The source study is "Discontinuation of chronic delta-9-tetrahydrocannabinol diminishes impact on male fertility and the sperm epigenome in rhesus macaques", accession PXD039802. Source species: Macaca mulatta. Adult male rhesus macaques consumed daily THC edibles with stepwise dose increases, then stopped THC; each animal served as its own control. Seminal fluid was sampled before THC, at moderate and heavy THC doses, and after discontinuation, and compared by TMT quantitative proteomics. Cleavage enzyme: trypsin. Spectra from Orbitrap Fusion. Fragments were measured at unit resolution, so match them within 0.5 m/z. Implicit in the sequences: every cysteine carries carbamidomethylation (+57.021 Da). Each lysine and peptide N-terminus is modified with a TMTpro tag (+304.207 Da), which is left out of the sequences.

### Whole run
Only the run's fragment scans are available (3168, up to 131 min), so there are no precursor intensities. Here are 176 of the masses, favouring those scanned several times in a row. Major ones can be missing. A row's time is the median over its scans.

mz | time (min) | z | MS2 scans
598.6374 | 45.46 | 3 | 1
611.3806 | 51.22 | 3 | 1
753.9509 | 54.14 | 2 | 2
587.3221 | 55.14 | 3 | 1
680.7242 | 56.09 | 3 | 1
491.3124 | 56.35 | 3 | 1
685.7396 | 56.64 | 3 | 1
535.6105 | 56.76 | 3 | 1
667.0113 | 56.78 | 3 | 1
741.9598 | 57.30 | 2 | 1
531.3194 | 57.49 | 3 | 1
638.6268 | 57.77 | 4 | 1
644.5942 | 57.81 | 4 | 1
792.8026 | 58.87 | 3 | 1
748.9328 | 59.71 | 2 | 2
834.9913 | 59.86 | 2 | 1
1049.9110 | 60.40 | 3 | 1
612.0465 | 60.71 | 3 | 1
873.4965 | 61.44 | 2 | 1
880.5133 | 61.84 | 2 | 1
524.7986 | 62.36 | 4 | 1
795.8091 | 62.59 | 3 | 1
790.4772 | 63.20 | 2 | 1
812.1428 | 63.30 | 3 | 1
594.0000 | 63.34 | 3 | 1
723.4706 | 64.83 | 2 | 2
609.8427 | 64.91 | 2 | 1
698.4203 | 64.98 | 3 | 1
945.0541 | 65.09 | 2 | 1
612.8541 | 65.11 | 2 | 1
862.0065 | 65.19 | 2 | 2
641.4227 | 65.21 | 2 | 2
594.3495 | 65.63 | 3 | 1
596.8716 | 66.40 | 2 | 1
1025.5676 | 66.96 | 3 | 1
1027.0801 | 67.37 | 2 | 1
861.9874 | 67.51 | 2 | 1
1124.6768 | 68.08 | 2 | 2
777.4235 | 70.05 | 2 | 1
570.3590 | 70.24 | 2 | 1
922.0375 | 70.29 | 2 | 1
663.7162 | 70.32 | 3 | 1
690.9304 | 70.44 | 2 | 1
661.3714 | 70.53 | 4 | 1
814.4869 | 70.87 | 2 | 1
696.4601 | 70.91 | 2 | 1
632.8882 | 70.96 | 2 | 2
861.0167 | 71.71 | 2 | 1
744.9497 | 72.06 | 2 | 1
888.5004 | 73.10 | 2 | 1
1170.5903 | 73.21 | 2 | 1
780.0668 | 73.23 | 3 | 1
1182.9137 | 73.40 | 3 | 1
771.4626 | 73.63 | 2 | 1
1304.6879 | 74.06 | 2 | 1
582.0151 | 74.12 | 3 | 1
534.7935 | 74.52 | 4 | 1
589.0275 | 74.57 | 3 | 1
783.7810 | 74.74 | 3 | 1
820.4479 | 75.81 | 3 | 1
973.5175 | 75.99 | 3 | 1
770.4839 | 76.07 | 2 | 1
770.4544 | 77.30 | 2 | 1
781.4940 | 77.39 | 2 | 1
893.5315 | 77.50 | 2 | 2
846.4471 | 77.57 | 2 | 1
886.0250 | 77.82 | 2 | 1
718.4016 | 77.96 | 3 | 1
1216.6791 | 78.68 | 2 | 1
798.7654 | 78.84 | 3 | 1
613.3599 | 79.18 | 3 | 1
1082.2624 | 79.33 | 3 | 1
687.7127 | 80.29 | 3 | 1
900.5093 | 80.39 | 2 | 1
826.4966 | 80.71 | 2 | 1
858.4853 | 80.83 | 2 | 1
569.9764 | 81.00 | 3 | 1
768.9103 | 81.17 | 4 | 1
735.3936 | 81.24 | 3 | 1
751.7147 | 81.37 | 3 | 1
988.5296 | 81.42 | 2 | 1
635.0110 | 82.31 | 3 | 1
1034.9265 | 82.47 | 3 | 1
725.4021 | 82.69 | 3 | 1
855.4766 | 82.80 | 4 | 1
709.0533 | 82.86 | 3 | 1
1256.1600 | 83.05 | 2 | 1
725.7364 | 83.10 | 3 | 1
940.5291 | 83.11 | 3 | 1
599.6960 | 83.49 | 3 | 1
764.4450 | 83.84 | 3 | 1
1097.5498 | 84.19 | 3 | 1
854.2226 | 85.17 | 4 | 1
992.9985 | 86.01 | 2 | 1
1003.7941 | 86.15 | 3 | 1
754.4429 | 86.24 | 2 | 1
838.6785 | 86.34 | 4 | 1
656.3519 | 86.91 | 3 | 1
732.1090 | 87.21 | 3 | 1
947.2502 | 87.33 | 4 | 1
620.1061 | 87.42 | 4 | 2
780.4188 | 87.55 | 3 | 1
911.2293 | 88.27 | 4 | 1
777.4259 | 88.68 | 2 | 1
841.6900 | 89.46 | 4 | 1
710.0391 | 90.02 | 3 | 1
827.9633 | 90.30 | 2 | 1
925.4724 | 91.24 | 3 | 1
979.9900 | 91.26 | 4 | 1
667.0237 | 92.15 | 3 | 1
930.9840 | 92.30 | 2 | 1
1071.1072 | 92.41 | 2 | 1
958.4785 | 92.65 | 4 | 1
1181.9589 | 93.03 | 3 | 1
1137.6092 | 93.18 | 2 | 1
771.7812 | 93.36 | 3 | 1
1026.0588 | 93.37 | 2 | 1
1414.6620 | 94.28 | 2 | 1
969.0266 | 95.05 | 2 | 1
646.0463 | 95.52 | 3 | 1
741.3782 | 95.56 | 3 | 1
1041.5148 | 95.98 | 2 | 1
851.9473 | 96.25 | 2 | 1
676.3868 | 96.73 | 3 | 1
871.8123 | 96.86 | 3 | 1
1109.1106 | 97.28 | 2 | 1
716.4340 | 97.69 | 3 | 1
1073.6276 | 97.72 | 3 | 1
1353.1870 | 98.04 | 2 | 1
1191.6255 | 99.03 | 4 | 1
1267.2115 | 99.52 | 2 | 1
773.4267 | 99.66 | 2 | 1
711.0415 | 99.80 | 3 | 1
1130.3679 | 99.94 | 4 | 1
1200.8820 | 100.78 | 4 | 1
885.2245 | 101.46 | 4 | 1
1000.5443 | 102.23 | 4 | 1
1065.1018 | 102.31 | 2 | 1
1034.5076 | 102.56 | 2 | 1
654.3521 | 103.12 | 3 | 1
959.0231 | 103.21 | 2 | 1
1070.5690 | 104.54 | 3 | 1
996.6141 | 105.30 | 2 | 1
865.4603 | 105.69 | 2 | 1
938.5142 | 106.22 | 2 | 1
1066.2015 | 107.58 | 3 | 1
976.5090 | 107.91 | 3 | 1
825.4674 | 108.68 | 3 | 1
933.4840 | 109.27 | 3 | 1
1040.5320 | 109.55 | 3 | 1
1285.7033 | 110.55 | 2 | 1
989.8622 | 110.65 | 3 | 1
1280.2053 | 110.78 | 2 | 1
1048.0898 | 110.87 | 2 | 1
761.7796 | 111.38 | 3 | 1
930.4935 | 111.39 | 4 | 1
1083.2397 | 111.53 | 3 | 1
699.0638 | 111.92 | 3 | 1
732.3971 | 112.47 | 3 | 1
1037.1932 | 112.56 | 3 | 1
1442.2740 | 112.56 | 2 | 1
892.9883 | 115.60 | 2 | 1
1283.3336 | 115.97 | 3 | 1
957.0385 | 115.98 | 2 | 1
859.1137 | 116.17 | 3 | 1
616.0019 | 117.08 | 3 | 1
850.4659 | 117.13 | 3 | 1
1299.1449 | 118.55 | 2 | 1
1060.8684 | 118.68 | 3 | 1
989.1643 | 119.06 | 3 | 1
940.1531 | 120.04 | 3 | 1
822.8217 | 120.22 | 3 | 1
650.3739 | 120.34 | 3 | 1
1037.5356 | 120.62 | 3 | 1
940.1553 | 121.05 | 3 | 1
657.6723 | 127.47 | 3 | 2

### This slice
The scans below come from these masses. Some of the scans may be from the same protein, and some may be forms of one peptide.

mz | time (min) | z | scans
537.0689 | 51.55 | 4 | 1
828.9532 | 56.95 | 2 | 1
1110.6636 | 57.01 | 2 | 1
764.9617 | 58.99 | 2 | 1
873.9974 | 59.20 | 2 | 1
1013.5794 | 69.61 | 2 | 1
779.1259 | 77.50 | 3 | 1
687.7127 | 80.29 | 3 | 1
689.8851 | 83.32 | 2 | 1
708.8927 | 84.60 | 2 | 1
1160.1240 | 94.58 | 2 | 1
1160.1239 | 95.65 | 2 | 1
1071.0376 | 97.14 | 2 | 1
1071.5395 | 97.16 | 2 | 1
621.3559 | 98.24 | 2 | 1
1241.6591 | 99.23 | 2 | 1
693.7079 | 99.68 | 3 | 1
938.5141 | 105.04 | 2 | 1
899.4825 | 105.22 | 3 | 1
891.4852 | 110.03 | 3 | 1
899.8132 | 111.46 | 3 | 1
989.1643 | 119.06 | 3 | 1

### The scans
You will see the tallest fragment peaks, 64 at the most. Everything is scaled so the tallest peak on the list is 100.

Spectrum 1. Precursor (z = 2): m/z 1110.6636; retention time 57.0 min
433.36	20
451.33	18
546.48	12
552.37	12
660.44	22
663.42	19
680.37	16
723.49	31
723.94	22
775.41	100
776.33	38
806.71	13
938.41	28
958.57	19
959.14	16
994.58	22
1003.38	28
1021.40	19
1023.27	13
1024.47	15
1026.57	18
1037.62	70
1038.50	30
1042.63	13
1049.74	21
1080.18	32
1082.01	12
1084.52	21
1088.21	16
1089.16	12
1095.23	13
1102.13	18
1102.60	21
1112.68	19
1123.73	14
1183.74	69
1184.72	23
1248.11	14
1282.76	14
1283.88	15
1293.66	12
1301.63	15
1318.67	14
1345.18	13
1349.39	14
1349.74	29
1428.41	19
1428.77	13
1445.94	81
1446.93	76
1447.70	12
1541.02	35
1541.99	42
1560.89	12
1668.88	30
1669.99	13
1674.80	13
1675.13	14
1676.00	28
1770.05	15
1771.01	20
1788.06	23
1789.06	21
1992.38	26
Potential peptides:
1. QINDYVAKQTK - almost certain, 99%
Matched peaks: 451.33 -> y1; 552.37 -> y2; 680.37 -> y3; 1112.68 -> y4; 1183.74 -> y5; 1282.76 -> y6; 1445.94 -> y7; 723.49 -> y7++; 1560.89 -> y8; 1788.06 -> y10; 546.48 -> b2; 660.44 -> b3; 775.41 -> b4; 938.41 -> b5; 1037.62 -> b6; 1541.02 -> b8; 1668.88 -> b9; 1770.05 -> b10; 663.42 -> y3-NH3; 1771.01 -> y10-NH3; 433.36 -> b1 or y1-H2O; 776.33 -> b4 isotope; 1038.50 -> b6 isotope; 1184.72 -> y5 isotope; 1446.93 -> y7 isotope; 1669.99 -> b9 isotope; 1789.06 -> y10 isotope

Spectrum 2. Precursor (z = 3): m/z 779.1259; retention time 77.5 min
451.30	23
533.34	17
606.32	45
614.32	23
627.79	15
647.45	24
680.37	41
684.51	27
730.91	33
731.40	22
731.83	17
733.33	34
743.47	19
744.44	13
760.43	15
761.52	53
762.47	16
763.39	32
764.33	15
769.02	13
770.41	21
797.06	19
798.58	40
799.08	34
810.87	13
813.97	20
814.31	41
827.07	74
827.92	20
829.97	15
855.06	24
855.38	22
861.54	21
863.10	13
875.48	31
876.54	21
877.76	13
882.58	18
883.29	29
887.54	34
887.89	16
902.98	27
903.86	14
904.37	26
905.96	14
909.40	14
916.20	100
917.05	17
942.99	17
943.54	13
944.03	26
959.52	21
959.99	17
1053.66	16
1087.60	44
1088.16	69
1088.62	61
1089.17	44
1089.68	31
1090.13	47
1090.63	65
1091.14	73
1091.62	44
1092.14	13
Potential peptides:
1. ILNDDTALKEYK - highly likely, 90%
Matched peaks: 451.30 -> y1; 614.32 -> y2; 743.47 -> y3; 680.37 -> y6++; 730.91 -> y7++; 902.98 -> y10++; 760.43 -> b4; 875.48 -> b5; 797.06 -> b9++; 861.54 -> b10++; 942.99 -> b11++; 876.54 -> b5 isotope

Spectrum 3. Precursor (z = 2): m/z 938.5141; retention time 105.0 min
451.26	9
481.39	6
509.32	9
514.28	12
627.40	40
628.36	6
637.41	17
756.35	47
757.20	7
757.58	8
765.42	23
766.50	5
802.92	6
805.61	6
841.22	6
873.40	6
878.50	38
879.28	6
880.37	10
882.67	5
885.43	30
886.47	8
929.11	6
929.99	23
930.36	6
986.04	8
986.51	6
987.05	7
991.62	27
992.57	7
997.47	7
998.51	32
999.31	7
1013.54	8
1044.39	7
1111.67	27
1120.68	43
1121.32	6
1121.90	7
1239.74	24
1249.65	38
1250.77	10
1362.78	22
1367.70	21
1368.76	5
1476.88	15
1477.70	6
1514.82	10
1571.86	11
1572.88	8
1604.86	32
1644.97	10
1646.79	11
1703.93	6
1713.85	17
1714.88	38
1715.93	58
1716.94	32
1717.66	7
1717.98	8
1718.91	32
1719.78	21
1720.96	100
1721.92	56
Potential peptides:
1. GFQQLLQ(deam)ELNQPR - almost certain, 99%
Matched peaks: 514.28 -> y4; 627.40 -> y5; 756.35 -> y6; 885.43 -> y7; 998.51 -> y8; 1111.67 -> y9; 1239.74 -> y10; 1367.70 -> y11; 1514.82 -> y12; 509.32 -> b2; 637.41 -> b3; 765.42 -> b4; 878.50 -> b5; 991.62 -> b6; 1120.68 -> b7; 1249.65 -> b8; 1362.78 -> b9; 1476.88 -> b10; 1604.86 -> b11; 481.39 -> a2; 628.36 -> y5 isotope; 757.20 -> y6 isotope; 766.50 -> b4 isotope; 886.47 -> y7 isotope; 992.57 -> b6 isotope; 999.31 -> y8 isotope; 1250.77 -> b8 isotope; 1368.76 -> y11 isotope; 1477.70 -> b10 isotope

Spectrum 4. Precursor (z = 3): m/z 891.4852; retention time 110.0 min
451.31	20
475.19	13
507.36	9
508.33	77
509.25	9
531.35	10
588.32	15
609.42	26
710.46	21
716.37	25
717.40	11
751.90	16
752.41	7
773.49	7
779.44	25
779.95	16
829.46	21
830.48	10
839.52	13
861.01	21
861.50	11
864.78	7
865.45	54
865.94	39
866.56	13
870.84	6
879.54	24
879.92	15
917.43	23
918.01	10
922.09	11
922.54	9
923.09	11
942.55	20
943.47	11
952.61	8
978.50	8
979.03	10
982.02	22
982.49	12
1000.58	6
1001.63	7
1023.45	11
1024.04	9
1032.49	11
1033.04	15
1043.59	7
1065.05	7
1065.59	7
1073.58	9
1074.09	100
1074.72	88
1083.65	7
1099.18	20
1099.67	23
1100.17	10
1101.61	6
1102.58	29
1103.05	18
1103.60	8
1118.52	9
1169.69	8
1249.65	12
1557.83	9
Potential peptides:
1. LLPNDWSADQLYLETTGK - highly likely, 90%
Matched peaks: 451.31 -> y1; 508.33 -> y2; 609.42 -> y3; 710.46 -> y4; 839.52 -> y5; 952.61 -> y6; 531.35 -> b2; 1043.59 -> b6; 1557.83 -> b11; 779.44 -> b11++; 861.01 -> b12++; 917.43 -> b13++; 982.02 -> b14++; 1032.49 -> b15++; 1074.09 -> b16-H2O++; 1023.45 -> y15++ or b15-H2O++; 1102.58 -> b17-H2O++ or a7; 509.25 -> y2 isotope

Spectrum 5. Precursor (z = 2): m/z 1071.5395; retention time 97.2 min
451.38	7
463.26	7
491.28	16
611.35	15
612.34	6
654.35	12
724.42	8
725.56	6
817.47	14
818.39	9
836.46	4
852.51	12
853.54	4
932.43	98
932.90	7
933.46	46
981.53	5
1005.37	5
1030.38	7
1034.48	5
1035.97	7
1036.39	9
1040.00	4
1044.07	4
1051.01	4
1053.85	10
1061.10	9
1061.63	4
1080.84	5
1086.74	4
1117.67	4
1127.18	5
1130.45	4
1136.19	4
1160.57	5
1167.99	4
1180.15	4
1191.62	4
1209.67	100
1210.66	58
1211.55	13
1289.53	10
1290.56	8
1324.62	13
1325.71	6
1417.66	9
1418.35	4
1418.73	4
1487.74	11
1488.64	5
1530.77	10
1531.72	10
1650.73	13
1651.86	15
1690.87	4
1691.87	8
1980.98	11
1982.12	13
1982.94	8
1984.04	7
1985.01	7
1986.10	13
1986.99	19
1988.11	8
Potential peptides:
1. WYYDPMEQICK with an M+1 precursor - almost certain, 99%
Matched peaks: 451.38 -> y1; 611.35 -> y2; 724.42 -> y3; 852.51 -> y4; 981.53 -> y5; 1209.67 -> y7; 1324.62 -> y8; 1487.74 -> y9; 1650.73 -> y10; 491.28 -> b1; 654.35 -> b2; 817.47 -> b3; 932.43 -> b4; 1160.57 -> b6; 1289.53 -> b7; 1417.66 -> b8; 1530.77 -> b9; 1690.87 -> b10; 1191.62 -> y7-H2O; 463.26 -> a1; 612.34 -> y2 isotope; 818.39 -> b3 isotope; 853.54 -> y4 isotope; 1210.66 -> y7 isotope; 1290.56 -> b7 isotope; 1325.71 -> y8 isotope; 1488.64 -> y9 isotope; 1531.72 -> b9 isotope; 1651.86 -> y10 isotope

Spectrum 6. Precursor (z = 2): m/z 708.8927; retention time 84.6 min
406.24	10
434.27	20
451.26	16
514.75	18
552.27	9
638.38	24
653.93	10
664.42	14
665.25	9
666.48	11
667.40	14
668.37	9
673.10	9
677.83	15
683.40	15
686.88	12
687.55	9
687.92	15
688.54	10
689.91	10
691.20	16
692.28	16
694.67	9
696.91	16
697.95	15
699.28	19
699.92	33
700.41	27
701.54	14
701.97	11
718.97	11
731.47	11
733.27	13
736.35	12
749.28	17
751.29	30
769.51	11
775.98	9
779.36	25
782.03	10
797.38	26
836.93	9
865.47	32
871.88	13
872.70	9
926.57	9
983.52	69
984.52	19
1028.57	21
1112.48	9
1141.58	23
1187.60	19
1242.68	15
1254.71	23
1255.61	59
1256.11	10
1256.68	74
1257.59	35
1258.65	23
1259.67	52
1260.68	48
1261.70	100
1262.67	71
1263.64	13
Potential peptides:
1. EGFINYLTR - almost certain, 99%
Matched peaks: 552.27 -> y4; 666.48 -> y5; 779.36 -> y6; 926.57 -> y7; 983.52 -> y8; 434.27 -> b1; 638.38 -> b3; 751.29 -> b4; 865.47 -> b5; 1028.57 -> b6; 1141.58 -> b7; 1242.68 -> b8; 406.24 -> a1; 699.92 -> prec-H2O++; 984.52 -> y8 isotope

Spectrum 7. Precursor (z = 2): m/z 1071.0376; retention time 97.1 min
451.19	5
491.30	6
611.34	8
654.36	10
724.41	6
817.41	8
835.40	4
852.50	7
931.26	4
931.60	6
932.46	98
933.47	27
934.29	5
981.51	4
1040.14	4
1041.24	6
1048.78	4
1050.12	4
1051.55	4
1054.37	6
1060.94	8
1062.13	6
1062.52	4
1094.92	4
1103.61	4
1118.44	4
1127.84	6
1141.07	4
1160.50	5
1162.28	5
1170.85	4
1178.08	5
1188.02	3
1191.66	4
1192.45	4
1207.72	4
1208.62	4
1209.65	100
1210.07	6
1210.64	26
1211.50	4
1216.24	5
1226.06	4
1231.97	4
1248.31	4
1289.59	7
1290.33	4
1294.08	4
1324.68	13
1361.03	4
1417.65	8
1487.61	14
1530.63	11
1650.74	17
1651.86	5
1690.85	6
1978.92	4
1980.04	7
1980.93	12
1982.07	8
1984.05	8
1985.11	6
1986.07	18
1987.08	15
Potential peptides:
1. WYYDPMEQICK - almost certain, 99%
Matched peaks: 451.19 -> y1; 611.34 -> y2; 724.41 -> y3; 852.50 -> y4; 981.51 -> y5; 1209.65 -> y7; 1324.68 -> y8; 1487.61 -> y9; 1650.74 -> y10; 491.30 -> b1; 654.36 -> b2; 817.41 -> b3; 932.46 -> b4; 1160.50 -> b6; 1289.59 -> b7; 1417.65 -> b8; 1530.63 -> b9; 1690.85 -> b10; 835.40 -> y4-NH3; 1191.66 -> y7-H2O; 933.47 -> b4 isotope; 1651.86 -> y10 isotope

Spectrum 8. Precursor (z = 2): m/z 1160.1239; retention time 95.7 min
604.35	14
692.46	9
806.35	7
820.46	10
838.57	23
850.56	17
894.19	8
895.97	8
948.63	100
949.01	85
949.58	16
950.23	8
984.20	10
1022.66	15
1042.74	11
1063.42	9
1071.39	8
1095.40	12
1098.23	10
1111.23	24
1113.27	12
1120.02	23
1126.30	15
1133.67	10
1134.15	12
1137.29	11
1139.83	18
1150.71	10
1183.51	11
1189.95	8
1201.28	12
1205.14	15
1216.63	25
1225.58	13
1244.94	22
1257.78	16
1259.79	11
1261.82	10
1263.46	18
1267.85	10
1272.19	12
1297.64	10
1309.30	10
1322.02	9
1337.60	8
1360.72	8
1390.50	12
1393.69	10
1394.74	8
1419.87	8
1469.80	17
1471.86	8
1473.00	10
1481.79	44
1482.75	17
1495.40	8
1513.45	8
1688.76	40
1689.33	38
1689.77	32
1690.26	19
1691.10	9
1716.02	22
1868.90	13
Potential peptides:
1. LADSFPTNFGDSAGALK - more likely than not, 80%
Matched peaks: 692.46 -> y4; 850.56 -> y6; 1022.66 -> y8; 1481.79 -> y12; 1716.02 -> y14; 604.35 -> b3; 838.57 -> b5; 1150.71 -> b8; 1297.64 -> b9; 1469.80 -> b11; 1868.90 -> b16; 948.63 -> y7-NH3; 820.46 -> b5-H2O; 1133.67 -> b8-NH3; 1337.60 -> b10-NH3; 1482.75 -> y12 isotope

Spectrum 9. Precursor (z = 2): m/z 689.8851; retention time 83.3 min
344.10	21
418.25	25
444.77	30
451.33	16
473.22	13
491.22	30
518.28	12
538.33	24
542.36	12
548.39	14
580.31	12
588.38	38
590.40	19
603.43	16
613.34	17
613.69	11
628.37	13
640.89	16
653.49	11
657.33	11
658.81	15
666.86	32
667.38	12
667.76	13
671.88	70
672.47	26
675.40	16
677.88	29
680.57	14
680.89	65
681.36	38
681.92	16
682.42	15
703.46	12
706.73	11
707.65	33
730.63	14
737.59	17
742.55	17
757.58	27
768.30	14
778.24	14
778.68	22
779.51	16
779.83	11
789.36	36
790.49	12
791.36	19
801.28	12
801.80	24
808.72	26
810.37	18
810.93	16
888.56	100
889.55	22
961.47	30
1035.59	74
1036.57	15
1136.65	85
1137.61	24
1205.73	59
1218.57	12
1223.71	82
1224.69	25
Potential peptides:
1. LGISNVFTSH - almost certain, 99%
Matched peaks: 344.10 -> y3; 491.22 -> y4; 590.40 -> y5; 791.36 -> y7; 961.47 -> y9; 418.25 -> b1; 588.38 -> b3; 675.40 -> b4; 789.36 -> b5; 888.56 -> b6; 1035.59 -> b7; 1136.65 -> b8; 1223.71 -> b9; 473.22 -> y4-H2O; 657.33 -> b4-H2O; 1205.73 -> b9-H2O; 680.89 -> prec-H2O++; 790.49 -> b5 isotope; 889.55 -> b6 isotope; 1036.57 -> b7 isotope; 1137.61 -> b8 isotope; 1224.69 -> b9 isotope

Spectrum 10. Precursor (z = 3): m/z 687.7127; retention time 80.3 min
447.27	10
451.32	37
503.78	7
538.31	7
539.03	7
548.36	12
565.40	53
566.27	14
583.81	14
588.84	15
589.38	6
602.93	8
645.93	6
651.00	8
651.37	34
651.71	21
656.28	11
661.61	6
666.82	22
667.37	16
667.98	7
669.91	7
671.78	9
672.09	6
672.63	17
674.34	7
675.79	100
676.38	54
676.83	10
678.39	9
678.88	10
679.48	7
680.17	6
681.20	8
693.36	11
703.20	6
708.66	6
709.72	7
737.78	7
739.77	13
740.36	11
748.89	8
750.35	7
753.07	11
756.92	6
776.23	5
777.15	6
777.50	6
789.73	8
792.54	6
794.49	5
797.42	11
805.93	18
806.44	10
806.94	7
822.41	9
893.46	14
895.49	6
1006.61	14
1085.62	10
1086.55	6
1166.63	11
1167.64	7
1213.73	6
Potential peptides:
1. QIEFALCTTQNK - almost certain, 99%
Matched peaks: 451.32 -> y1; 565.40 -> y2; 693.36 -> y3; 794.49 -> y4; 895.49 -> y5; 822.41 -> b4; 893.46 -> b5; 1006.61 -> b6; 503.78 -> b6++; 1166.63 -> b7; 583.81 -> b7++; 748.89 -> b10++; 548.36 -> y2-NH3; 777.50 -> y4-NH3; 675.79 -> b9-H2O++; 805.93 -> b11++ or y11-H2O++; 566.27 -> y2 isotope; 1167.64 -> b7 isotope

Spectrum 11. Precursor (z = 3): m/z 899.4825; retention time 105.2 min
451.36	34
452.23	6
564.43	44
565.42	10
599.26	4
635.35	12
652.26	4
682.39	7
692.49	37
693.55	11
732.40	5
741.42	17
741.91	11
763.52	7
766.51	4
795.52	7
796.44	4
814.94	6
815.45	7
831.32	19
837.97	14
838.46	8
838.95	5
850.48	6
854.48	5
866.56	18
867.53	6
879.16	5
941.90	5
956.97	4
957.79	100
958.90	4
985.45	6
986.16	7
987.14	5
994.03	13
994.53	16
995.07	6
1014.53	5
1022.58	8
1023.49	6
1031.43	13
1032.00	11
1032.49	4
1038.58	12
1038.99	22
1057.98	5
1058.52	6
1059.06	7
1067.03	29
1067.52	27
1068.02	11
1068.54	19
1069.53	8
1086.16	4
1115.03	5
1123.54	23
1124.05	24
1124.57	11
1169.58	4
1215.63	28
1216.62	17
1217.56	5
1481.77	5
Potential peptides:
1. TLYLADSFPTNFGDSAGALK - almost certain, 99%
Matched peaks: 451.36 -> y1; 564.43 -> y2; 635.35 -> y3; 692.49 -> y4; 763.52 -> y5; 850.48 -> y6; 1022.58 -> y8; 1169.58 -> y9; 1481.77 -> y12; 741.42 -> y12++; 814.94 -> y13++; 682.39 -> b3; 795.52 -> b4; 866.56 -> b5; 1215.63 -> b8; 837.97 -> b12++; 1031.43 -> b17++; 1067.03 -> b18++; 1124.05 -> b19++; 732.40 -> y12-H2O++; 994.03 -> b16-H2O++; 452.23 -> y1 isotope; 565.42 -> y2 isotope; 693.55 -> y4 isotope; 796.44 -> b4 isotope; 867.53 -> b5 isotope; 1023.49 -> y8 isotope; 1216.62 -> b8 isotope

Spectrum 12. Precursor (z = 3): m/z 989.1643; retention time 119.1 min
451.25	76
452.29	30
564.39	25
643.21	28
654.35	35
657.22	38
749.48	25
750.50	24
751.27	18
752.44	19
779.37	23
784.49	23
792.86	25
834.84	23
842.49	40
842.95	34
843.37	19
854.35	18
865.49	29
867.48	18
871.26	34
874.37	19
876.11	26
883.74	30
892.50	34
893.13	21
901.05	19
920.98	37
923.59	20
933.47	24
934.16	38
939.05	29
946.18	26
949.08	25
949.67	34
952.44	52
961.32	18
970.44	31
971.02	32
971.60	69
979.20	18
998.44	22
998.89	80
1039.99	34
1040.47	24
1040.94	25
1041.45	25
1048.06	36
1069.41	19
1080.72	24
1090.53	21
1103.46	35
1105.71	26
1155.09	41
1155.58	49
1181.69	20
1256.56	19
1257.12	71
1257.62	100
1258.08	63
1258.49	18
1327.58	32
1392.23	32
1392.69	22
Potential peptides:
1. DGFQLSLGNALFTDLVVDVQDTFM(ox) - highly likely, 90%
Matched peaks: 657.22 -> y5; 871.26 -> y7; 970.44 -> y8; 1069.41 -> y9; 752.44 -> b4; 865.49 -> b5; 952.44 -> b6; 784.49 -> b12++; 834.84 -> b13++; 892.50 -> b14++; 949.08 -> b15++; 998.89 -> b16++; 1048.06 -> b17++; 1105.71 -> b18++; 1155.58 -> b19++; 1327.58 -> b22++; 854.35 -> y7-NH3

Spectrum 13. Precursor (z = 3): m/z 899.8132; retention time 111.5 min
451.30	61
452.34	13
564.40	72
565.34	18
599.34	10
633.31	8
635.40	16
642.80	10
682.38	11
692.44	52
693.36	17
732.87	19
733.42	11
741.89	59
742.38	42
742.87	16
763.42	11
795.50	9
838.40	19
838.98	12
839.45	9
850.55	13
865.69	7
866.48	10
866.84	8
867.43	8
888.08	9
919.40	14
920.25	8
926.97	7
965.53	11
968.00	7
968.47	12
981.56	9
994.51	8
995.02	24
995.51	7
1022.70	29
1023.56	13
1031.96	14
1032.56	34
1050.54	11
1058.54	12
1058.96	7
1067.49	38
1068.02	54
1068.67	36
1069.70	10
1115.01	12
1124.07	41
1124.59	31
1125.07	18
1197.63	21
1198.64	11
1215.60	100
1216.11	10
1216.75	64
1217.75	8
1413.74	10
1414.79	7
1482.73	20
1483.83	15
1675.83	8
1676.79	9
Relative to scan 11, the neutral mass is about 0.99 Da heavier. The peaks in common include scan 11's y1, y2, y3, y4, y5, y6, y8 and y12++.
Potential peptides:
1. TLYLADSFPTN(deam)FGDSAGALK - highly likely, 95%
Matched peaks: 451.30 -> y1; 564.40 -> y2; 635.40 -> y3; 692.44 -> y4; 763.42 -> y5; 850.55 -> y6; 965.53 -> y7; 1022.70 -> y8; 642.80 -> y10++; 1482.73 -> y12; 741.89 -> y12++; 682.38 -> b3; 795.50 -> b4; 866.48 -> b5; 981.56 -> b6; 1215.60 -> b8; 1413.74 -> b10; 1675.83 -> b12; 838.40 -> b12++; 866.84 -> b13++; 968.47 -> b15++; 1031.96 -> b17++; 1067.49 -> b18++; 1124.07 -> b19++; 732.87 -> y12-H2O++; 1050.54 -> b7-H2O; 1197.63 -> b8-H2O; 994.51 -> b16-H2O++; 1058.54 -> b18-H2O++; 1115.01 -> b19-H2O++; 452.34 -> y1 isotope; 565.34 -> y2 isotope; 1023.56 -> y8 isotope; 1198.64 -> b8-H2O isotope; 1414.79 -> b10 isotope; 1483.83 -> y12 isotope; 1676.79 -> b12 isotope

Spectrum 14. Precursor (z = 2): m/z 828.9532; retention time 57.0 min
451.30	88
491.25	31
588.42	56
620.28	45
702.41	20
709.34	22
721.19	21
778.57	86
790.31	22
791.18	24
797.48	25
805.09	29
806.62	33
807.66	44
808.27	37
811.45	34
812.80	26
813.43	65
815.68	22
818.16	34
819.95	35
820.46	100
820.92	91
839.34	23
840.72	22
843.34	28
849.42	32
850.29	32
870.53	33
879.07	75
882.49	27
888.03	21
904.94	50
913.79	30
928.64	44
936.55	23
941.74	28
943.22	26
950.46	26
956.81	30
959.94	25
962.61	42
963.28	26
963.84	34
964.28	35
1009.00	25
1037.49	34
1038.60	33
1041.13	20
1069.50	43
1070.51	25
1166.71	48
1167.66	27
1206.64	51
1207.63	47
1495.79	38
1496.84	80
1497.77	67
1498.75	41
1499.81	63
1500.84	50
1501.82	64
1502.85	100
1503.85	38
Potential peptides:
1. WETSFNHK - almost certain, 99%
Matched peaks: 451.30 -> y1; 588.42 -> y2; 702.41 -> y3; 849.42 -> y4; 936.55 -> y5; 1037.49 -> y6; 1166.71 -> y7; 491.25 -> b1; 620.28 -> b2; 1069.50 -> b6; 1206.64 -> b7; 819.95 -> prec-H2O++; 1070.51 -> b6 isotope; 1167.66 -> y7 isotope; 1207.63 -> b7 isotope

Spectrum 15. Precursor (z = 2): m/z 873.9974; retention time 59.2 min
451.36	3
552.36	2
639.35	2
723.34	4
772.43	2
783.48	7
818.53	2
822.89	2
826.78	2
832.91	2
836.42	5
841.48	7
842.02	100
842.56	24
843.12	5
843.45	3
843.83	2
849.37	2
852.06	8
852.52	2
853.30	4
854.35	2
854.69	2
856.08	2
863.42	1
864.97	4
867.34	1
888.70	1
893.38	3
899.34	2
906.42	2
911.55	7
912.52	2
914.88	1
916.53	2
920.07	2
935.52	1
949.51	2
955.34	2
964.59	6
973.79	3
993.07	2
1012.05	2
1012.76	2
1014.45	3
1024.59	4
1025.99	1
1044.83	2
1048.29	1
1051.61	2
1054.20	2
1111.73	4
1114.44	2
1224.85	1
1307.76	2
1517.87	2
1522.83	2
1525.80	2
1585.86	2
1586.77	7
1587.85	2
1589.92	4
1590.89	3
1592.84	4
Potential peptides:
1. AM(ox)LSLGAGSSTK - highly likely, 90%
Matched peaks: 451.36 -> y1; 552.36 -> y2; 639.35 -> y3; 783.48 -> y5; 911.55 -> y7; 1024.59 -> y8; 1111.73 -> y9; 723.34 -> b4; 964.59 -> b7; 818.53 -> b5-H2O; 912.52 -> y7 isotope

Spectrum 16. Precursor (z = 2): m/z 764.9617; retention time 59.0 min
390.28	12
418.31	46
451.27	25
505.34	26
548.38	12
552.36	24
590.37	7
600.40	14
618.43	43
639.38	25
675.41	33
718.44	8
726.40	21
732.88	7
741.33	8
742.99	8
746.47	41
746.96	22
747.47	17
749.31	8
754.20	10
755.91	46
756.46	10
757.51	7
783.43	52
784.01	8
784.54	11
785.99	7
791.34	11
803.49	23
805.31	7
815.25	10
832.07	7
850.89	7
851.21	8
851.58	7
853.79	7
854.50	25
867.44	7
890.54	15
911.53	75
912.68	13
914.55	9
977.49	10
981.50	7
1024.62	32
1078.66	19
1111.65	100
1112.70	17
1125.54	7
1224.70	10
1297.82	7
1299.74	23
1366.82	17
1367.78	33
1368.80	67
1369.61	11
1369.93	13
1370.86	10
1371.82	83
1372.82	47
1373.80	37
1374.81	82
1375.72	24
Against scan 15, this peptide measures about 218.07 Da lighter. Recurring here: that scan's y1, y2, y3, y5, y7, y8 and y9. Moved by the same mass: that scan's b4 to 505.34 (b2 here), b7 to 746.47 (b5 here).
Potential peptides:
1. LSLGAGSSTK - almost certain, 99%
Matched peaks: 451.27 -> y1; 552.36 -> y2; 639.38 -> y3; 726.40 -> y4; 783.43 -> y5; 854.50 -> y6; 911.53 -> y7; 1024.62 -> y8; 1111.65 -> y9; 418.31 -> b1; 505.34 -> b2; 618.43 -> b3; 675.41 -> b4; 746.47 -> b5; 803.49 -> b6; 890.54 -> b7; 977.49 -> b8; 1078.66 -> b9; 600.40 -> b3-H2O; 390.28 -> a1; 590.37 -> a3; 718.44 -> a5; 755.91 -> prec-H2O++; 912.68 -> y7 isotope; 1112.70 -> y9 isotope

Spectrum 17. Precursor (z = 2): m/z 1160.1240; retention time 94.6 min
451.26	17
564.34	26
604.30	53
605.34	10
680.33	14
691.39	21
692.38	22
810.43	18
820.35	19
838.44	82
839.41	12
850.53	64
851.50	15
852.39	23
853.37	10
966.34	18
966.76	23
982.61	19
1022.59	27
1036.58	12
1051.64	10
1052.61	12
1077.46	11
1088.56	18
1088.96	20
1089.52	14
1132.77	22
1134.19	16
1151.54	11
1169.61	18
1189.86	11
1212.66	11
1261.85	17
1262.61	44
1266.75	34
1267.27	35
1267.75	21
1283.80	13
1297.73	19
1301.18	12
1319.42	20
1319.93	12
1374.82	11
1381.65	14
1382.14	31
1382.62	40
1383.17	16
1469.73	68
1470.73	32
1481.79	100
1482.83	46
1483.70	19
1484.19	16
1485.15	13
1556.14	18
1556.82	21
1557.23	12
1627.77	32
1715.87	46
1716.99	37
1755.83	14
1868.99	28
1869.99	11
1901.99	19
Compared with scan 11, this peptide measures about 377.19 Da lighter. Recurring here: scan 11's y1, y2, y4, y6, y8, y9 and y12. Moved by the same mass: that scan's b8 to 838.44 (b5 here).
Potential peptides:
1. LADSFPTNFGDSAGALK - almost certain, 99%
Matched peaks: 451.26 -> y1; 564.34 -> y2; 692.38 -> y4; 850.53 -> y6; 1022.59 -> y8; 1169.61 -> y9; 1283.80 -> y10; 1481.79 -> y12; 1715.87 -> y14; 1901.99 -> y16; 604.30 -> b3; 691.39 -> b4; 838.44 -> b5; 1036.58 -> b7; 1297.73 -> b9; 1469.73 -> b11; 1556.82 -> b12; 1627.77 -> b13; 1755.83 -> b15; 1868.99 -> b16; 820.35 -> b5-H2O; 810.43 -> a5; 605.34 -> b3 isotope; 839.41 -> b5 isotope; 851.50 -> y6 isotope; 1470.73 -> b11 isotope; 1482.83 -> y12 isotope; 1716.99 -> y14 isotope; 1869.99 -> b16 isotope

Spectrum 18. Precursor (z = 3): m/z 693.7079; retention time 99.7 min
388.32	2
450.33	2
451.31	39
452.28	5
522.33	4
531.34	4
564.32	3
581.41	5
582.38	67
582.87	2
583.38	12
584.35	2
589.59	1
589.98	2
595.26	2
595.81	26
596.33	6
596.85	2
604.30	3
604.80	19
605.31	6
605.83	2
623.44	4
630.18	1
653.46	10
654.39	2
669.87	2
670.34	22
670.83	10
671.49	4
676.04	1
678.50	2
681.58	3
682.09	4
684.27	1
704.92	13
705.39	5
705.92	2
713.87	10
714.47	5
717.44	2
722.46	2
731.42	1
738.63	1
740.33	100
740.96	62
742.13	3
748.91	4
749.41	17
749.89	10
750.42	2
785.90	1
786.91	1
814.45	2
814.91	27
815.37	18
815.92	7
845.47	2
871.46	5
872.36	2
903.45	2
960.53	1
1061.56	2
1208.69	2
Potential peptides:
1. VVDVQDTFMSAMK - almost certain, 99%
Matched peaks: 451.31 -> y1; 582.38 -> y2; 653.46 -> y3; 740.33 -> y4; 871.46 -> y5; 682.09 -> y9++; 960.53 -> b6; 1061.56 -> b7; 531.34 -> b7++; 1208.69 -> b8; 604.80 -> b8++; 670.34 -> b9++; 713.87 -> b10++; 749.41 -> b11++; 814.91 -> b12++; 564.32 -> y2-H2O; 522.33 -> b7-H2O++; 595.81 -> b8-H2O++; 704.92 -> b10-H2O++; 452.28 -> y1 isotope; 654.39 -> y3 isotope; 872.36 -> y5 isotope

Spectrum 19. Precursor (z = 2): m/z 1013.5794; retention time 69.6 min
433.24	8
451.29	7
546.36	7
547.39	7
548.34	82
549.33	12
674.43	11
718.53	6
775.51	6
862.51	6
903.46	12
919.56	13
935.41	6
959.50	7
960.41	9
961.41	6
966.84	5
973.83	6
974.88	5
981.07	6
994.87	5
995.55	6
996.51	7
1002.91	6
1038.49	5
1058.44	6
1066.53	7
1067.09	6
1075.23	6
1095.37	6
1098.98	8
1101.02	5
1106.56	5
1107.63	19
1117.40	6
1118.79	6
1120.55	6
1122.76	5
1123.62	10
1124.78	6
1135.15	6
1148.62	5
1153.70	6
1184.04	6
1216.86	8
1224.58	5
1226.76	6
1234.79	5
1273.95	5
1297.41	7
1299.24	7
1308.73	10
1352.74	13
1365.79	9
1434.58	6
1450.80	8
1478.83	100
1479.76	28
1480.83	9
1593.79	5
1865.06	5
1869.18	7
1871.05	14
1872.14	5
Potential peptides:
1. QLQTQGFGGSGIPK - almost certain, 99%
Matched peaks: 451.29 -> y1; 548.34 -> y2; 718.53 -> y4; 862.51 -> y6; 919.56 -> y7; 1066.53 -> y8; 1123.62 -> y9; 1352.74 -> y11; 1480.83 -> y12; 1593.79 -> y13; 433.24 -> b1; 546.36 -> b2; 674.43 -> b3; 775.51 -> b4; 903.46 -> b5; 960.41 -> b6; 1107.63 -> b7; 1308.73 -> b10; 1365.79 -> b11; 1478.83 -> b12; 1106.56 -> y9-NH3; 1450.80 -> a12; 549.33 -> y2 isotope; 961.41 -> b6 isotope; 1124.78 -> y9 isotope; 1479.76 -> b12 isotope

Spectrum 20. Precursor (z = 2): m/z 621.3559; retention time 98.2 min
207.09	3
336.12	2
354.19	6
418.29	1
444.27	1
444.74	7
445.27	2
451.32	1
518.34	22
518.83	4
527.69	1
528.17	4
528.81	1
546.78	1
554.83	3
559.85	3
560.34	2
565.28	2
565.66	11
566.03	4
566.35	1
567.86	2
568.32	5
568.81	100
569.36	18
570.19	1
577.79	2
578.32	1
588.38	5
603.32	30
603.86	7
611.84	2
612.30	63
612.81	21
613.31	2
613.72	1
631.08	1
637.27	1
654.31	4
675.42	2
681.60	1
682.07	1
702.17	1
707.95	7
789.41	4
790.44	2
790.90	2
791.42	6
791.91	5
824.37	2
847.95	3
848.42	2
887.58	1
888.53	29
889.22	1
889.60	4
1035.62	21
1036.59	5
Against scan 9, the neutral mass is about 137.06 Da lighter. The peaks in common include that scan's b3, b5, b6 and b7. Shifted by that mass: that scan's y3 to 207.09 (y2 here), y4 to 354.19 (y3 here), y7 to 654.31 (y6 here).
Potential peptides:
1. LGISNVFTS - almost certain, 99%
Matched peaks: 207.09 -> y2; 354.19 -> y3; 654.31 -> y6; 588.38 -> b3; 789.41 -> b5; 888.53 -> b6; 1035.62 -> b7; 612.30 -> prec-H2O++; 790.44 -> b5 isotope; 1036.59 -> b7 isotope

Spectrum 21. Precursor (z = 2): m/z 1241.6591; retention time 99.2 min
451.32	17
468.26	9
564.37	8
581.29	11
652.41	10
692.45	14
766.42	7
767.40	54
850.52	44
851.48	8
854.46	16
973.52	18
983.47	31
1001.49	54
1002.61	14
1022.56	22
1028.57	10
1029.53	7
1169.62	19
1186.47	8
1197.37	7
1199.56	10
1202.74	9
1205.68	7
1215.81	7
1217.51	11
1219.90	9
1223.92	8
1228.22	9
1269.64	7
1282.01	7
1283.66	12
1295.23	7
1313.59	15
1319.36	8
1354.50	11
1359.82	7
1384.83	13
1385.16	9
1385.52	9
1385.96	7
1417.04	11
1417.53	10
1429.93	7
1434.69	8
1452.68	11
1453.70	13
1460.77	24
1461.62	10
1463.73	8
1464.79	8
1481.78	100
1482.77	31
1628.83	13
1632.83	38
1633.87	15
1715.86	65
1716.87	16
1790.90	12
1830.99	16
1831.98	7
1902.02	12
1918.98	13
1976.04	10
Relative to scan 17, this peptide measures about 163.07 Da heavier. The peaks in common include scan 17's y4, y6, y8, y9, y10, y12, y14 and y16. Shifted by that mass: scan 17's b3 to 767.40 (b4 here), b4 to 854.46 (b5 here), b5 to 1001.49 (b6 here), b7 to 1199.56 (b8 here), b9 to 1460.77 (b10 here).
Potential peptides:
1. YLADSFPTNFGDSAGALK - almost certain, 99%
Matched peaks: 451.32 -> y1; 564.37 -> y2; 692.45 -> y4; 850.52 -> y6; 1022.56 -> y8; 1169.62 -> y9; 1283.66 -> y10; 1384.83 -> y11; 1481.78 -> y12; 1628.83 -> y13; 1715.86 -> y14; 1830.99 -> y15; 1902.02 -> y16; 468.26 -> b1; 581.29 -> b2; 652.41 -> b3; 767.40 -> b4; 854.46 -> b5; 1001.49 -> b6; 1199.56 -> b8; 1313.59 -> b9; 1460.77 -> b10; 1632.83 -> b12; 1790.90 -> b14; 1918.98 -> b16; 1463.73 -> y12-H2O; 983.47 -> b6-H2O; 973.52 -> a6; 851.48 -> y6 isotope; 1002.61 -> b6 isotope; 1461.62 -> b10 isotope; 1482.77 -> y12 isotope; 1633.87 -> b12 isotope; 1716.87 -> y14 isotope; 1831.98 -> y15 isotope

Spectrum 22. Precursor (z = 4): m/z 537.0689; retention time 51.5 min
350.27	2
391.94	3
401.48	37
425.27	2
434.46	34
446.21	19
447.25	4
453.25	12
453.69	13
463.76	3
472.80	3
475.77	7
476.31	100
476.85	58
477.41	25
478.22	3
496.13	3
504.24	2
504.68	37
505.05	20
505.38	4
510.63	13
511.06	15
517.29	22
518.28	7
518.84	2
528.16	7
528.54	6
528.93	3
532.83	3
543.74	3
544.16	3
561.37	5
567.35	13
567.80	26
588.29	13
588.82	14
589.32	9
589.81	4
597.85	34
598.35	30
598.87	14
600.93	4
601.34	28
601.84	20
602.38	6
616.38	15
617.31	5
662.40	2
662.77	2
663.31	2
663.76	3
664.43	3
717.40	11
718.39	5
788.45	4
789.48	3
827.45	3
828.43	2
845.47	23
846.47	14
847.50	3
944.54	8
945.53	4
Potential peptides:
1. VKDLHVGATVAPSSR - almost certain, 99%
Matched peaks: 446.21 -> y4; 517.29 -> y5; 616.38 -> y6; 717.40 -> y7; 788.45 -> y8; 845.47 -> y9; 944.54 -> y10; 472.80 -> y10++; 597.85 -> y12++; 476.31 -> b3++; 601.34 -> b5++; 453.69 -> b7+++; 511.06 -> b9+++; 447.25 -> y4 isotope; 518.28 -> y5 isotope; 617.31 -> y6 isotope; 718.39 -> y7 isotope; 789.48 -> y8 isotope; 846.47 -> y9 isotope; 945.53 -> y10 isotope

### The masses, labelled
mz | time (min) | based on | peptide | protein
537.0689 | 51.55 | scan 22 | VKDLHVGATVAPSSR | SERPINA5
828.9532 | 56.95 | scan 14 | WETSFNHK | SERPINA5
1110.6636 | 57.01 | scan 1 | QINDYVAKQTK | SERPINA5
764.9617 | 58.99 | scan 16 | LSLGAGSSTK | SERPINA5
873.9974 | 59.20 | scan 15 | AM(ox)LSLGAGSSTK | SERPINA5
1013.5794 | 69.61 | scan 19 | QLQTQGFGGSGIPK | SPINT1
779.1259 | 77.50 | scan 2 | ILNDDTALKEYK | RAD23B
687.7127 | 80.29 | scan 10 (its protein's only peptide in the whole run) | QIEFALCTTQNK | ERAP1 (rests on one peptide)
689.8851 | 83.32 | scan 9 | LGISNVFTSH | SERPINA5
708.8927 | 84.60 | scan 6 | EGFINYLTR | SPINT1
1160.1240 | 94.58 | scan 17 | LADSFPTNFGDSAGALK | SERPINA5
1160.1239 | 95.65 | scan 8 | LADSFPTNFGDSAGALK (uncertain) | SERPINA5, if the peptide is right
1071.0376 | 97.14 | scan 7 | WYYDPMEQICK | SPINT1
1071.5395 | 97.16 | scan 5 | WYYDPMEQICK with an M+1 precursor | SPINT1
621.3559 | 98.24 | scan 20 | LGISNVFTS | SERPINA5
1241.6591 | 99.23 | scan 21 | YLADSFPTNFGDSAGALK | SERPINA5
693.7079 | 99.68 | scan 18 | VVDVQDTFMSAMK | SERPINA5
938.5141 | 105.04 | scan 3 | GFQQLLQ(deam)ELNQPR | SERPINA5
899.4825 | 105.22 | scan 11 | TLYLADSFPTNFGDSAGALK | SERPINA5
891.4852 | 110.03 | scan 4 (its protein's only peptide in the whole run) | LLPNDWSADQLYLETTGK | PXYLP1 (rests on one peptide)
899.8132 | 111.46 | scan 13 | TLYLADSFPTN(deam)FGDSAGALK | SERPINA5
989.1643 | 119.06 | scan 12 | DGFQLSLGNALFTDLVVDVQDTFM(ox) | SERPINA5

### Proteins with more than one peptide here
- Scans 1, 3, 9, 11, 12, 13, 14, 15, 16, 17, 18, 20, 21 and 22: 13 peptides of Serpin family A member 5 (SERPINA5, A0A5F8AF89). These scans cover residues 134-148, 180-191, 213-284, 312-319 and 424-433 of its 1039 residues. Scan 8 may belong here too.
- Scans 5, 6, 7 and 19: 3 peptides of Kunitz-type protease inhibitor 1 (SPINT1, A0A5F8AJH6). These scans cover residues 135-143, 151-164 and 266-276 of its 667 residues.